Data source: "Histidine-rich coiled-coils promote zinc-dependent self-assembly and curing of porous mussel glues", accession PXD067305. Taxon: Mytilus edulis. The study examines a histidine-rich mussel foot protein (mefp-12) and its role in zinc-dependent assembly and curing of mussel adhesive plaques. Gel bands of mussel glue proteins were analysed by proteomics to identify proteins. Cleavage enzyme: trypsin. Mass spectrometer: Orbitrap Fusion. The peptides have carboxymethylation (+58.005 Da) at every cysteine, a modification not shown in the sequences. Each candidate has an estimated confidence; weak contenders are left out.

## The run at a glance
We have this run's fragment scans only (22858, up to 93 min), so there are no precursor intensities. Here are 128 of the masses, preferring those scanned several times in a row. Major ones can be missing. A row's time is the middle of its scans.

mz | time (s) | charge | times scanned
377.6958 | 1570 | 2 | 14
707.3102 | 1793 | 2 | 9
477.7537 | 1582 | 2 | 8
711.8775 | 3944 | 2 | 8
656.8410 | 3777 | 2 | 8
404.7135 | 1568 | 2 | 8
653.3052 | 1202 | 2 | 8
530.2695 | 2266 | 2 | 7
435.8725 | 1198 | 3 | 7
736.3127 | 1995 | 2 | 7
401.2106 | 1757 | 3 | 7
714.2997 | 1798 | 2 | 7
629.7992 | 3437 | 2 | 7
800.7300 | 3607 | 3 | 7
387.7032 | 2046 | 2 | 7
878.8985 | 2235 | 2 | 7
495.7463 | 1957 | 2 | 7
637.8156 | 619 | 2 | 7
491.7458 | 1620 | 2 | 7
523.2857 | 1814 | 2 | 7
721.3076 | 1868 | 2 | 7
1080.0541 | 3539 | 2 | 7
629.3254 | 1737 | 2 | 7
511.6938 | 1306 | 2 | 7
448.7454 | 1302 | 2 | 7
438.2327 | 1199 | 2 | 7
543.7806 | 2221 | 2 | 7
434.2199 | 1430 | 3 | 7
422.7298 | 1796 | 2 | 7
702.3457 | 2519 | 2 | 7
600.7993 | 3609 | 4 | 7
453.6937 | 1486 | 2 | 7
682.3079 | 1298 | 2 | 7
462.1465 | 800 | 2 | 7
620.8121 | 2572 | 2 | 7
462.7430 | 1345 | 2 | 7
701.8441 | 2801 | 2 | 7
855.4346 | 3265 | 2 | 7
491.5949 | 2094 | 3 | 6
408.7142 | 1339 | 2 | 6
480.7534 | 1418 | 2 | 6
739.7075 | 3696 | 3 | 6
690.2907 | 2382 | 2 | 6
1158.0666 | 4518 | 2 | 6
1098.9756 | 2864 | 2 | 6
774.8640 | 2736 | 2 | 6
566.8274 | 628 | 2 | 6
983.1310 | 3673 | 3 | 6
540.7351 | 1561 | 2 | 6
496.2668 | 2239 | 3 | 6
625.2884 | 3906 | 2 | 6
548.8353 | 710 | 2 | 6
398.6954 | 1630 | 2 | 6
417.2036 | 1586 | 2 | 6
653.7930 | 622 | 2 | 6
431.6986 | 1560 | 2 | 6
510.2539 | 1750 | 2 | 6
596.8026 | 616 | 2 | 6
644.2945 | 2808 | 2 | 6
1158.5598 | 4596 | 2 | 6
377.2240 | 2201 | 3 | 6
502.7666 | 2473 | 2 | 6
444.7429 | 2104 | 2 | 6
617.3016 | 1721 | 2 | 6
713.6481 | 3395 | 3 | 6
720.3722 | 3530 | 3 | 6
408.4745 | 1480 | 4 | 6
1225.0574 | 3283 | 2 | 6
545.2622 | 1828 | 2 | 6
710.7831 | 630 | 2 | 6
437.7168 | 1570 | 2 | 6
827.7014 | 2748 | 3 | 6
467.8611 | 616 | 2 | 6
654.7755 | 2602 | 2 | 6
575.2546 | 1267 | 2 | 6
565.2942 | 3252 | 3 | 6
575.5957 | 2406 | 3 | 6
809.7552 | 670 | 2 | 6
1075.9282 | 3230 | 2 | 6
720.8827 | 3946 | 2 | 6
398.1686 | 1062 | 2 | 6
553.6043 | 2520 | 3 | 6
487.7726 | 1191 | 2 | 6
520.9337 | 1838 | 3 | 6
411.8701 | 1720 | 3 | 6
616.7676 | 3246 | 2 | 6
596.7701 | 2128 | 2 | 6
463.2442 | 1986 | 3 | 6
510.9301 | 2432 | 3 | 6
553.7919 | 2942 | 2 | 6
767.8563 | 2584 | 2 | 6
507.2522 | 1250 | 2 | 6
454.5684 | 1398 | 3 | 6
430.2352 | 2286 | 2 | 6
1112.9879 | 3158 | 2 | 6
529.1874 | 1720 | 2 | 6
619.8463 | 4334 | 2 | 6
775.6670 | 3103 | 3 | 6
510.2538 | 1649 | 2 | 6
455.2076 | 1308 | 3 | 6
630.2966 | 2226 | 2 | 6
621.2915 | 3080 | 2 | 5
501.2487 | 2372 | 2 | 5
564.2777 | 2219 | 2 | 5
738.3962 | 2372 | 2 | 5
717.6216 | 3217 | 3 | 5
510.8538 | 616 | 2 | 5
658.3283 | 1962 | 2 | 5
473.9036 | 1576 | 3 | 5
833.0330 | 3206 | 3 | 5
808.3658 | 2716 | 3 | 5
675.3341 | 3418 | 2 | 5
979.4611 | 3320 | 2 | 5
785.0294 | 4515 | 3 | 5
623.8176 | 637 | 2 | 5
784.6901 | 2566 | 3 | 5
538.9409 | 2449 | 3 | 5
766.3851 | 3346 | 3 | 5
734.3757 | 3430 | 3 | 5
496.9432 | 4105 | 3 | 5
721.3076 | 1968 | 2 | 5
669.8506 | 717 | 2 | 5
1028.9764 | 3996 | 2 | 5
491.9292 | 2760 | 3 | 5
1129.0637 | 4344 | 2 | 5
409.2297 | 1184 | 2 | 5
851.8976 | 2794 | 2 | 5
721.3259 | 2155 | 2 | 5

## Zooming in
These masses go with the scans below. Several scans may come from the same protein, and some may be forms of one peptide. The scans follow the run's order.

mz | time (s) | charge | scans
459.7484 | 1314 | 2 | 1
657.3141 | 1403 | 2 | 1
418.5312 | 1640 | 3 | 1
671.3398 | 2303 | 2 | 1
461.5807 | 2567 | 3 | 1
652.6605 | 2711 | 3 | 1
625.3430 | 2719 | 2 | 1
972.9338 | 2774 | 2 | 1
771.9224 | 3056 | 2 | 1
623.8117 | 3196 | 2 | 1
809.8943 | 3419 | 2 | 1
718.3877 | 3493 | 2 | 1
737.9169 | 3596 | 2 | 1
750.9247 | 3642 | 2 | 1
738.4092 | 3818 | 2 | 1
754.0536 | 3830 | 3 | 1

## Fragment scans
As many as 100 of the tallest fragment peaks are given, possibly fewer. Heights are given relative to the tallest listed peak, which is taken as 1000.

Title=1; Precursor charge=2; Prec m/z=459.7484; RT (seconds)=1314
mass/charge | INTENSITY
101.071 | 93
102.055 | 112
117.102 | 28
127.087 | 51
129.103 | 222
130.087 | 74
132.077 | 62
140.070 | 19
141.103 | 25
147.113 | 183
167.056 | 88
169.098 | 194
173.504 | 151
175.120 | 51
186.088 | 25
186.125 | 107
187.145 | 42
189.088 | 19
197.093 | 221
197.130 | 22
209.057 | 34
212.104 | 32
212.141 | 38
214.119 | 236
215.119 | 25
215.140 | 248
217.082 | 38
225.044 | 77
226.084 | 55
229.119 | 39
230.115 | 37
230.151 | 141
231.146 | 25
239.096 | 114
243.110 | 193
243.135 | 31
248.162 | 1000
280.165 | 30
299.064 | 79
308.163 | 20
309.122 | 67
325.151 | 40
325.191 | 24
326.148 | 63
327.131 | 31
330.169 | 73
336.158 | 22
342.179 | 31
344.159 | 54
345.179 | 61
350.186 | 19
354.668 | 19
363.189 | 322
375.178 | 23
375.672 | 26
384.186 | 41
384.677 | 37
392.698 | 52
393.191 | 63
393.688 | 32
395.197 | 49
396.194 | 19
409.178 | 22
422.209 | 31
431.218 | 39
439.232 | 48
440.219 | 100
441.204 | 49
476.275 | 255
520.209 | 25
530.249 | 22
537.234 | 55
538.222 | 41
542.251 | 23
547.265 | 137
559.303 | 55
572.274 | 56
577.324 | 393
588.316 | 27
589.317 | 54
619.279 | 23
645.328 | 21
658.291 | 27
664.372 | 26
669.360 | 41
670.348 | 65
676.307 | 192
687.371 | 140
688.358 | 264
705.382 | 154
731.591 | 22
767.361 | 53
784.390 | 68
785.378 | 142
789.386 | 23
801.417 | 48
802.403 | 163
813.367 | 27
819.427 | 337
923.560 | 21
Candidates, best first:
- VNQTLDTK (prob. 99%)
From: MYH6_7 (MEDL_36678, A0A8S3T3B5)
Assigned peaks:
- 147.113: y1
- 248.162: y2
- 363.189: y3
- 476.275: y4
- 577.324: y5
- 705.382: y6
- 819.427: y7
- 214.119: b2
- 342.179: b3
- 129.103: y1-H2O
- 130.087: y1-NH3
- 230.151: y2-H2O
- 345.179: y3-H2O
- 687.371: y6-H2O
- 688.358: y6-NH3
- 801.417: y7-H2O
- 802.403: y7-NH3
- 197.093: b2-NH3
- 325.151: b3-NH3
- 186.125: a2
- 187.145: TL-CO internal
- 189.088: DT-CO internal
- 197.130: TL-H2O internal
- 212.104: QT-H2O internal
- 215.140: TL internal
- 217.082: DT internal
- 229.119: LD internal
- 230.115: QT internal
- 243.110: NQ internal
- 326.148: NQT-H2O internal
- 330.169: TLD internal
- 344.159: NQT internal
- 431.218: TLDT internal
- 101.071: Q immonium

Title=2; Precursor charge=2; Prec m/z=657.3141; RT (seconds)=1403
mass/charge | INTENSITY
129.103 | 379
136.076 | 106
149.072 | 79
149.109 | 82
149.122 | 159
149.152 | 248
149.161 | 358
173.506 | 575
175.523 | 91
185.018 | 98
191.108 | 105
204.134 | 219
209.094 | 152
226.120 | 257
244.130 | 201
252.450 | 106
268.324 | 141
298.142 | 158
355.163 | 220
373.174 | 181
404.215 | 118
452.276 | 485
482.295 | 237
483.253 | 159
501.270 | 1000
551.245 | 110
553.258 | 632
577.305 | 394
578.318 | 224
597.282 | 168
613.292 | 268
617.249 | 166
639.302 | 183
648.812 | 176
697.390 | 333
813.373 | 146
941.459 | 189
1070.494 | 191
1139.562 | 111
Candidates, best first:
- DKEDEPVPAEGK (prob. 99%)
From: MYH6_7 (MEDL_36678, A0A8S3T3B5)
Assigned peaks:
- 204.134: y2
- 404.215: y4
- 501.270: y5
- 697.390: y7
- 941.459: y9
- 1070.494: y10
- 244.130: b2
- 373.174: b3
- 617.249: b5
- 813.373: b7
- 129.103: y1-H2O
- 483.253: y5-H2O
- 226.120: b2-H2O
- 355.163: b3-H2O
- 648.812: prec-NH3++
- 298.142: PAE internal

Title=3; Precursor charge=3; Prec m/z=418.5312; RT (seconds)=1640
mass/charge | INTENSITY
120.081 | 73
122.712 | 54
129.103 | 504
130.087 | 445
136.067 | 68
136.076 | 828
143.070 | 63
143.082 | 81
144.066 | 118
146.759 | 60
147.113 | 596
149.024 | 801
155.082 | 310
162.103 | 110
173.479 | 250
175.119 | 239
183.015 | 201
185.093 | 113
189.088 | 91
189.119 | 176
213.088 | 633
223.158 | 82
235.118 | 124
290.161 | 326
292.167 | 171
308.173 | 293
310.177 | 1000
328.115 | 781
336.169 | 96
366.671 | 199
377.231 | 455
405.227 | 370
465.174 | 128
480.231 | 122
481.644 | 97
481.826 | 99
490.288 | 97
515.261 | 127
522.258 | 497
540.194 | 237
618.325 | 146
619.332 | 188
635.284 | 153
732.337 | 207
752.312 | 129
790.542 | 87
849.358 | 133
Candidates, best first:
- PGIHPDDPDYK (prob. 99%)
From: MYH6_7 (MEDL_36678, A0A8S3T3B5)
Assigned peaks:
- 147.113: y1
- 310.177: y2
- 522.258: y4
- 752.312: y6
- 849.358: y7
- 155.082: b2
- 405.227: b4
- 732.337: b7
- 366.671: b7++
- 129.103: y1-H2O
- 130.087: y1-NH3
- 292.167: y2-H2O
- 377.231: a4
- 308.173: GIH internal
- 328.115: PDD internal
- 465.174: HPDD internal
- 540.194: PDDPD internal
- 136.076: Y immonium

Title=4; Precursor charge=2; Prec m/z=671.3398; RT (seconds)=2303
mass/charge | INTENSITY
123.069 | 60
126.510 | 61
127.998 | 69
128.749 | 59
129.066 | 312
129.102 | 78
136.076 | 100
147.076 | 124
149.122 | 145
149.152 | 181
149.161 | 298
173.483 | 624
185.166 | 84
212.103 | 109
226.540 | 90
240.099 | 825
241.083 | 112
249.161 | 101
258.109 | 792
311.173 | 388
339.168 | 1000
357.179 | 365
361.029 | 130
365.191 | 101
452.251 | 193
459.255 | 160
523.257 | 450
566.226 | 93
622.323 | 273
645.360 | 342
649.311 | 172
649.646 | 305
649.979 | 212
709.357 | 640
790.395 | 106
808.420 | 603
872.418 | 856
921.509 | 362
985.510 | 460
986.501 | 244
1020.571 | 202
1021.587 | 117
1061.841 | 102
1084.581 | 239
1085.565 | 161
Candidates, best first:
- EQVLYSVSAM[+15.9949]AK (prob. 99%)
From: MYH6_7 (MEDL_36678, A0A8S3T3B5)
Assigned peaks:
- 365.191: y3
- 523.257: y5
- 622.323: y6
- 709.357: y7
- 872.418: y8
- 985.510: y9
- 1084.581: y10
- 258.109: b2
- 357.179: b3
- 129.102: y1-H2O
- 459.255: y5-CH4SO
- 645.360: y7-CH4SO
- 808.420: y8-CH4SO
- 921.509: y9-CH4SO
- 1020.571: y10-CH4SO
- 240.099: b2-H2O
- 241.083: b2-NH3
- 339.168: b3-H2O
- 452.251: b4-H2O
- 136.076: Y immonium

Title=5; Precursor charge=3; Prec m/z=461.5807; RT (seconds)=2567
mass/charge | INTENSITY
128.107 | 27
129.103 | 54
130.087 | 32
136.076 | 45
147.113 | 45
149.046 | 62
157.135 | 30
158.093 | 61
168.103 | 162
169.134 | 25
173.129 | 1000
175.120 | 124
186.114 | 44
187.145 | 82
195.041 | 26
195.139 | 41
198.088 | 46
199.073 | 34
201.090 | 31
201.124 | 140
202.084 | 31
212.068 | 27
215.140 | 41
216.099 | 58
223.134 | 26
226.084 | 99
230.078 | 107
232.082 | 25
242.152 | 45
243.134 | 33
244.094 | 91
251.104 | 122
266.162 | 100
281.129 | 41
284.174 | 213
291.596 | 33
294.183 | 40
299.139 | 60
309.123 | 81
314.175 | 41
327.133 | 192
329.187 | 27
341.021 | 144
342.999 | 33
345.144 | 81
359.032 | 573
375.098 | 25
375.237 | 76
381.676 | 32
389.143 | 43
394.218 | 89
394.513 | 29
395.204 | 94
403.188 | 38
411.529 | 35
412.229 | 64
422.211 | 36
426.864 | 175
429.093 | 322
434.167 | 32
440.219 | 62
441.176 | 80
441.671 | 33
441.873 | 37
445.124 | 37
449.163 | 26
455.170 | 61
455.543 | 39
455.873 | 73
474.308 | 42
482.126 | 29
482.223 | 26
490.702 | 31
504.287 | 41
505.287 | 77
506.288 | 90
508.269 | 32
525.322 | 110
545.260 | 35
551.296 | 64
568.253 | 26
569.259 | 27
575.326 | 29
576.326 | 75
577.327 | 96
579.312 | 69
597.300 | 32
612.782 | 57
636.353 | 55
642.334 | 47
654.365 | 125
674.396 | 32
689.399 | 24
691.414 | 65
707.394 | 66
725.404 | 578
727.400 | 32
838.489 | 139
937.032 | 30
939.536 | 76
Candidates, best first:
- SLENTIAELQHK (prob. 99%)
From: MYH6_7 (MEDL_36678, A0A8S3T3B5)
Assigned peaks:
- 147.113: y1
- 284.174: y2
- 412.229: y3
- 525.322: y4
- 654.365: y5
- 725.404: y6
- 838.489: y7
- 939.536: y8
- 201.124: b2
- 545.260: b5
- 129.103: y1-H2O
- 130.087: y1-NH3
- 266.162: y2-H2O
- 395.204: y3-NH3
- 636.353: y5-H2O
- 707.394: y6-H2O
- 173.129: a2
- 314.175: IAE internal
- 327.133: ENT-H2O internal
- 329.187: NTI internal
- 345.144: ENT internal

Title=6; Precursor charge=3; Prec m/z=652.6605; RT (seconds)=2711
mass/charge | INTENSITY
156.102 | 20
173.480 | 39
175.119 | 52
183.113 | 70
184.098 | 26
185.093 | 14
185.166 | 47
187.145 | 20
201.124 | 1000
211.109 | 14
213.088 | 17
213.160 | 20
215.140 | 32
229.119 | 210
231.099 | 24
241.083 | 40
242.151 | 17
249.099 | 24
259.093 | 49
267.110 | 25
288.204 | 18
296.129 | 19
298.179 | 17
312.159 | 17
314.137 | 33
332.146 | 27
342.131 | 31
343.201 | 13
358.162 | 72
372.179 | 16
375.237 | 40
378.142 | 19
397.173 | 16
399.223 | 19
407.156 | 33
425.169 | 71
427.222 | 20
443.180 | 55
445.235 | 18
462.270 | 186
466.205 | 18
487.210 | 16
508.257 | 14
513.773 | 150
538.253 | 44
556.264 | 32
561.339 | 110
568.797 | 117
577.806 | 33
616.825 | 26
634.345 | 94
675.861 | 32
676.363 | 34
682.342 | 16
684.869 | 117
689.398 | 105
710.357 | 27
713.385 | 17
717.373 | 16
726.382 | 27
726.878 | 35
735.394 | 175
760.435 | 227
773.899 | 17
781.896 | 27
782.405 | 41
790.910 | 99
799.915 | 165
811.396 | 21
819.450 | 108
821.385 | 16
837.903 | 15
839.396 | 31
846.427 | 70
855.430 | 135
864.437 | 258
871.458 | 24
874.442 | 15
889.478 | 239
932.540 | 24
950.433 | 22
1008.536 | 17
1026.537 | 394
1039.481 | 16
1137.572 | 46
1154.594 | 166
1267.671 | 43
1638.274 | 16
Candidates, best first:
- DLEETTLQHEAQVSSLR (prob. 99%)
From: MYH6_7 (MEDL_36678, A0A8S3T3B5)
Assigned peaks:
- 175.119: y1
- 288.204: y2
- 375.237: y3
- 462.270: y4
- 561.339: y5
- 689.398: y6
- 760.435: y7
- 889.478: y8
- 1026.537: y9
- 513.773: y9++
- 1154.594: y10
- 577.806: y10++
- 1267.671: y11
- 634.345: y11++
- 684.869: y12++
- 735.394: y13++
- 799.915: y14++
- 864.437: y15++
- 229.119: b2
- 358.162: b3
- 487.210: b4
- 1008.536: y9-H2O
- 1137.572: y10-NH3
- 568.797: y10-H2O++
- 675.861: y12-H2O++
- 726.382: y13-H2O++
- 726.878: y13-NH3++
- 790.910: y14-H2O++
- 855.430: y15-H2O++
- 211.109: b2-H2O
- 201.124: a2
- 187.145: TL-CO internal
- 213.088: ET-H2O internal
- 215.140: TL internal
- 231.099: ET internal
- 241.083: EE-H2O internal
- 242.151: LQ internal
- 249.099: HE-H2O internal
- 259.093: EE internal
- 267.110: HE internal
- 314.137: ETT-H2O internal
- 332.146: ETT internal
- 343.201: TLQ internal
- 372.179: LEE internal
- 445.235: ETTL internal
- 466.205: QHEA internal
- 508.257: LQHE internal
- 676.363: y12-H2O++ iso1

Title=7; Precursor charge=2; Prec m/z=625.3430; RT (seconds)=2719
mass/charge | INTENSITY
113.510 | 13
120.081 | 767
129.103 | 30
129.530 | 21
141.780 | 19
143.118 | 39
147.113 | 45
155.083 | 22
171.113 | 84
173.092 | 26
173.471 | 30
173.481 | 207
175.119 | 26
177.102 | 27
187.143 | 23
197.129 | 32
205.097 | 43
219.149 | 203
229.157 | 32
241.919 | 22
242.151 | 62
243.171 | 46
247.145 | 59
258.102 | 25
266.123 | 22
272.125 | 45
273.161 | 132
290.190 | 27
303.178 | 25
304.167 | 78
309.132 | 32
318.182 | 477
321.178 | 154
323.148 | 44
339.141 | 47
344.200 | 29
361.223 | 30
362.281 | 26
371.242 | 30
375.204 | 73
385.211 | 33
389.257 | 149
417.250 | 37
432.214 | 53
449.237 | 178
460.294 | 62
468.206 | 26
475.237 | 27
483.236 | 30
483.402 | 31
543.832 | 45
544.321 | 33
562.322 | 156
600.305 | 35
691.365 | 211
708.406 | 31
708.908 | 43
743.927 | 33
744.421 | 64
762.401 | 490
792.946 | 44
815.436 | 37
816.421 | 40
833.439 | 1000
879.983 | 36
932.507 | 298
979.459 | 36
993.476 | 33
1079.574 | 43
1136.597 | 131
Candidates, best first:
- LGFVAAEIQSSK (prob. 99%)
From: MYH6_7 (MEDL_36678, A0A8S3T3B5)
Assigned peaks:
- 147.113: y1
- 321.178: y3
- 449.237: y4
- 562.322: y5
- 691.365: y6
- 762.401: y7
- 833.439: y8
- 932.507: y9
- 1079.574: y10
- 1136.597: y11
- 171.113: b2
- 318.182: b3
- 417.250: b4
- 129.103: y1-H2O
- 432.214: y4-NH3
- 143.118: a2
- 290.190: a3
- 389.257: a4
- 177.102: GF-CO internal
- 205.097: GF internal
- 219.149: FV-CO internal
- 242.151: IQ internal
- 247.145: FV internal
- 272.125: AAE internal
- 304.167: GFV internal
- 375.204: GFVA internal
- 385.211: AAEI internal
- 120.081: F immonium

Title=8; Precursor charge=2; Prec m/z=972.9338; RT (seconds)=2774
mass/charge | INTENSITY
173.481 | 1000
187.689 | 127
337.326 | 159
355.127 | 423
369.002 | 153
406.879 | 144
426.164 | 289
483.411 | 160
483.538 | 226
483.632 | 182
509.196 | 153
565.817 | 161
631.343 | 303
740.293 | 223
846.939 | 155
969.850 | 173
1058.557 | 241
Candidates, best first:
- [-17.0265]-QQDAANEM[+15.9949]ADQIDQLQK (prob. 90%)
From: MYH6_7 (MEDL_36678, A0A8S3T3B5)
Assigned peaks:
- 631.343: y5
- 1058.557: y9
- 355.127: b3
- 426.164: b4
- 740.293: b7

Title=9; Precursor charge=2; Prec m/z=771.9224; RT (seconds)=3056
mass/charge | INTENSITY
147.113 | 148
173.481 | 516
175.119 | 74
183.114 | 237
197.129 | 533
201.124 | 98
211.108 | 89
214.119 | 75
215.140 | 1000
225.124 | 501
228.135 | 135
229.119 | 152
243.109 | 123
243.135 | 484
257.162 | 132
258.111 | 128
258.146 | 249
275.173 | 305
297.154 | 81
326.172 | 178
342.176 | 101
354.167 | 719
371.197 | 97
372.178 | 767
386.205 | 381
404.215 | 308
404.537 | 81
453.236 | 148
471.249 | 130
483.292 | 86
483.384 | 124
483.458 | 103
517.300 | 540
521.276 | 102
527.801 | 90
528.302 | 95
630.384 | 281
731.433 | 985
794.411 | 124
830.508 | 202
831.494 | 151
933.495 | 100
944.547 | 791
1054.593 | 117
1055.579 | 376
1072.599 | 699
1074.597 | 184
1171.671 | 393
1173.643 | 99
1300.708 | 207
Candidates, best first:
- ELEVQNVTLLEQK (prob. 99%)
From: MYH6_7 (MEDL_36678, A0A8S3T3B5)
Assigned peaks:
- 147.113: y1
- 275.173: y2
- 404.215: y3
- 517.300: y4
- 630.384: y5
- 731.433: y6
- 830.508: y7
- 944.547: y8
- 1072.599: y9
- 1171.671: y10
- 1300.708: y11
- 243.135: b2
- 372.178: b3
- 471.249: b4
- 257.162: y2-H2O
- 258.146: y2-NH3
- 386.205: y3-H2O
- 1054.593: y9-H2O
- 1055.579: y9-NH3
- 527.801: y9-H2O++
- 225.124: b2-H2O
- 354.167: b3-H2O
- 453.236: b4-H2O
- 794.411: b7-H2O
- 215.140: a2
- 183.114: VT-H2O internal
- 201.124: VT internal
- 211.108: EV-H2O internal
- 214.119: NV internal
- 228.135: VQ internal
- 229.119: EV internal
- 243.109: QN internal
- 258.111: EQ internal
- 342.176: VQN internal
- 371.197: LEQ internal
- 528.302: y9-H2O++ iso1

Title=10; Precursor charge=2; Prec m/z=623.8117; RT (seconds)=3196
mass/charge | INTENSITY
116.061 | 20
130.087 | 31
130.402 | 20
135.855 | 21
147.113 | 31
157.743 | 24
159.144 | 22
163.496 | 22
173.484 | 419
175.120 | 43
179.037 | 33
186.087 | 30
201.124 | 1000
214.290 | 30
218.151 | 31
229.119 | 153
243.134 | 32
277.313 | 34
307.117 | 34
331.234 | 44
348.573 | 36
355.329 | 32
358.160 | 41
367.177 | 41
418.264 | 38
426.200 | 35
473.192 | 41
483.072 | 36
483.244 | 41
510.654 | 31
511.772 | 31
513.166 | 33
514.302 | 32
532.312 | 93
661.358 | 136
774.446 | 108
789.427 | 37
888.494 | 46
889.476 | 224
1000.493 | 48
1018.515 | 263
Candidates, best first:
- DIEDLENSLAK (prob. 99%)
From: MYH6_7 (MEDL_36678, A0A8S3T3B5)
Assigned peaks:
- 147.113: y1
- 218.151: y2
- 331.234: y3
- 418.264: y4
- 532.312: y5
- 661.358: y6
- 774.446: y7
- 889.476: y8
- 1018.515: y9
- 229.119: b2
- 358.160: b3
- 473.192: b4
- 130.087: y1-NH3
- 514.302: y5-H2O
- 1000.493: y9-H2O
- 201.124: a2
- 243.134: IE internal

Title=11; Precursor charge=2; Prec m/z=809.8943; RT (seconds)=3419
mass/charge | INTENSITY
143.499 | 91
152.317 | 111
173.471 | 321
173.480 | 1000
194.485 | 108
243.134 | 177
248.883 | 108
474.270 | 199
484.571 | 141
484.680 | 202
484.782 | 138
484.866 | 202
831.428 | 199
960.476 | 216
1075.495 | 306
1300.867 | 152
Candidates, best first:
- LESTLDELEDGLER (prob. 90%)
From: MYH6_7 (MEDL_36678, A0A8S3T3B5)
Assigned peaks:
- 474.270: y4
- 831.428: y7
- 960.476: y8
- 1075.495: y9
- 243.134: b2

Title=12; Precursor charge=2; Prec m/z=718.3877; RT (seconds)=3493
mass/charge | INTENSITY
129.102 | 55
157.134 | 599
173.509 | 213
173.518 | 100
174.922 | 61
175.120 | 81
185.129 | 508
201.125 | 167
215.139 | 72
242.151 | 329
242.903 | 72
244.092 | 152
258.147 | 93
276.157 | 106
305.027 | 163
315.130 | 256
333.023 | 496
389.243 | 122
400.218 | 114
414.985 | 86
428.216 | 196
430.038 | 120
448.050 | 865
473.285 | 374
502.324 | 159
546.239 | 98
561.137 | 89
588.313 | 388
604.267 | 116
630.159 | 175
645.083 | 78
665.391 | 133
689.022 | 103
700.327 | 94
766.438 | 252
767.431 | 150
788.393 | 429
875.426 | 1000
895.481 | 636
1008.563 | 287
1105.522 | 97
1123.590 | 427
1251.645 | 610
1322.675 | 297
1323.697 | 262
Candidates, best first:
- IAGADIETYLLEK (prob. 99%)
From: MYH6_7 (MEDL_36678, A0A8S3T3B5)
Assigned peaks:
- 276.157: y2
- 389.243: y3
- 502.324: y4
- 665.391: y5
- 766.438: y6
- 895.481: y7
- 1008.563: y8
- 1123.590: y9
- 1251.645: y11
- 1322.675: y12
- 185.129: b2
- 242.151: b3
- 428.216: b5
- 129.102: y1-H2O
- 258.147: y2-H2O
- 157.134: a2
- 400.218: a5
- 244.092: GAD internal
- 315.130: AGAD internal

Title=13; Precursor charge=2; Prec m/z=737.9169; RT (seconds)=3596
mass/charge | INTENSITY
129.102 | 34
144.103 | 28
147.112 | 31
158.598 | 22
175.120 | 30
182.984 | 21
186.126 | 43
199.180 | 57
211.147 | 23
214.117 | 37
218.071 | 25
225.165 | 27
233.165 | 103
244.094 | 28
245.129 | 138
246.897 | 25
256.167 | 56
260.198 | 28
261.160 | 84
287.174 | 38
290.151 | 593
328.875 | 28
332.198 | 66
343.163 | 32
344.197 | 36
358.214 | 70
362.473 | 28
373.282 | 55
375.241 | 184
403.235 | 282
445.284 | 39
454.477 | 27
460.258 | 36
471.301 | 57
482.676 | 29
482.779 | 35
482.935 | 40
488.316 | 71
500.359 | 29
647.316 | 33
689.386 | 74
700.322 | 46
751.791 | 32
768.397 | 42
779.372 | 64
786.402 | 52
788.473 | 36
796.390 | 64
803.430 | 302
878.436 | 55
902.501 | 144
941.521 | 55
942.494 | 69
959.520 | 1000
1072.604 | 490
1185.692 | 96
Candidates, best first:
- AAFLLGVNSNDLLK (prob. 99%)
From: MYH6_7 (MEDL_36678, A0A8S3T3B5)
Assigned peaks:
- 147.112: y1
- 260.198: y2
- 373.282: y3
- 689.386: y6
- 803.430: y7
- 902.501: y8
- 959.520: y9
- 1072.604: y10
- 1185.692: y11
- 290.151: b3
- 403.235: b4
- 129.102: y1-H2O
- 786.402: y7-NH3
- 942.494: y9-NH3
- 375.241: a4
- 233.165: FL-CO internal
- 261.160: FL internal
- 332.198: AFL internal
- 343.163: NDL internal
- 445.284: AFLL internal

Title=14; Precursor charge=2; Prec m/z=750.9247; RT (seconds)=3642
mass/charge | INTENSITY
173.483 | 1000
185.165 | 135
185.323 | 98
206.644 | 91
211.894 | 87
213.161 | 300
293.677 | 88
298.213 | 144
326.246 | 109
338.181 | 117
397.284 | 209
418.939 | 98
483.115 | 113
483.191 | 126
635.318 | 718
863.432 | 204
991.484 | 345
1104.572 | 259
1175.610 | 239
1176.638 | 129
Candidates, best first:
- VLLALQLDPAEYR (prob. 99%)
From: MYH6_7 (MEDL_36678, A0A8S3T3B5)
Assigned peaks:
- 338.181: y2
- 635.318: y5
- 863.432: y7
- 991.484: y8
- 1104.572: y9
- 1175.610: y10
- 213.161: b2
- 326.246: b3
- 397.284: b4
- 185.165: a2
- 298.213: LLA internal

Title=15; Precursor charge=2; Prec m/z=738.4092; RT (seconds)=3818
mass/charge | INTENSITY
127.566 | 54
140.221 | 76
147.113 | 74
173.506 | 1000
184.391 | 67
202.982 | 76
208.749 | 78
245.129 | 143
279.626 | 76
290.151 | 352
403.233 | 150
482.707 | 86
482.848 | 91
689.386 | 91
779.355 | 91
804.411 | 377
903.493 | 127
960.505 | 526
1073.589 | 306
Relative to scan 13, this peptide measures about 0.98 Da heavier. Shared peaks include that scan's b3, b4, y1 and y6. Shifted by that mass: scan 13's y7 to 804.411, y8 to 903.493, y9 to 960.505, y10 to 1073.589.
Candidates, best first:
- AAFLLGVN[+0.9840]SNDLLK (prob. 90%)
- AAFLLGVNSN[+0.9840]DLLK (prob. 10%)
The peaks do not settle the modification site.
From: MYH6_7 (MEDL_36678, A0A8S3T3B5)
Assigned peaks (top candidate):
- 147.113: y1
- 689.386: y6
- 804.411: y7
- 903.493: y8
- 960.505: y9
- 1073.589: y10
- 290.151: b3
- 403.233: b4

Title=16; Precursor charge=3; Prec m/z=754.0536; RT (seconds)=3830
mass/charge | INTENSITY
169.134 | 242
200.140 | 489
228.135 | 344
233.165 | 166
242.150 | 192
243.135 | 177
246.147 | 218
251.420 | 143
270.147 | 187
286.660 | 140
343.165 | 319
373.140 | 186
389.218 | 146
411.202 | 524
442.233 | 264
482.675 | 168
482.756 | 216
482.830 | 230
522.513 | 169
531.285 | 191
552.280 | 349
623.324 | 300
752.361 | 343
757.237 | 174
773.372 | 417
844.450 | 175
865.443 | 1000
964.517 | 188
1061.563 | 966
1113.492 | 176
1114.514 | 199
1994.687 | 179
Candidates, best first:
- SSLEDQIIQANPVLEAYGNAK (prob. 90%)
From: MYH6_7 (MEDL_36678, A0A8S3T3B5)
Assigned peaks:
- 389.218: y4
- 552.280: y5
- 623.324: y6
- 752.361: y7
- 865.443: y8
- 964.517: y9
- 482.756: y9++
- 1061.563: y10
- 531.285: y10++
- 773.372: b7
- 200.140: y2-H2O
- 270.147: b3-H2O
- 242.150: QI internal
- 243.135: LE internal
- 373.140: EDQ internal
- 411.202: QANP internal

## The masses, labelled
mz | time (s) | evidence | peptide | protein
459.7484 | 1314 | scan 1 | VNQTLDTK | MYH6_7 (A0A8S3T3B5)
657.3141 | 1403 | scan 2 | DKEDEPVPAEGK | MYH6_7 (A0A8S3T3B5)
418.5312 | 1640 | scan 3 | PGIHPDDPDYK | MYH6_7 (A0A8S3T3B5)
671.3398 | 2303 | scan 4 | EQVLYSVSAM[+15.9949]AK | MYH6_7 (A0A8S3T3B5)
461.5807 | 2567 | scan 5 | SLENTIAELQHK | MYH6_7 (A0A8S3T3B5)
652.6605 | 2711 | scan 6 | DLEETTLQHEAQVSSLR | MYH6_7 (A0A8S3T3B5)
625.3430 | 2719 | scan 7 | LGFVAAEIQSSK | MYH6_7 (A0A8S3T3B5)
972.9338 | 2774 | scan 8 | [-17.0265]-QQDAANEM[+15.9949]ADQIDQLQK | MYH6_7 (A0A8S3T3B5)
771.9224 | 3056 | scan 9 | ELEVQNVTLLEQK | MYH6_7 (A0A8S3T3B5)
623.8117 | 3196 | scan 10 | DIEDLENSLAK | MYH6_7 (A0A8S3T3B5)
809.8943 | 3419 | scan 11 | LESTLDELEDGLER | MYH6_7 (A0A8S3T3B5)
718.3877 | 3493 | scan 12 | IAGADIETYLLEK | MYH6_7 (A0A8S3T3B5)
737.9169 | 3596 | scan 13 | AAFLLGVNSNDLLK | MYH6_7 (A0A8S3T3B5)
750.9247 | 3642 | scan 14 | VLLALQLDPAEYR | MYH6_7 (A0A8S3T3B5)
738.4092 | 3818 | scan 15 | AAFLLGVN[+0.9840]SNDLLK (site uncertain) | MYH6_7 (A0A8S3T3B5)
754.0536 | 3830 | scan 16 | SSLEDQIIQANPVLEAYGNAK | MYH6_7 (A0A8S3T3B5)

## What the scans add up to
- Scans 1, 2, 3, 4, 5, 6, 7, 8, 9, 10, 11, 12, 13, 14, 15 and 16: 15 peptides of MYH6_7 (MEDL_36678, A0A8S3T3B5). These scans cover residues 2-12, 42-53, 195-206, 209-229, 284-296, 410-423, 444-455, 469-476, 768-780, 895-907, 976-986, 1050-1063, 1200-1216, 1219-1235 and 1274-1285 of its 2001 residues.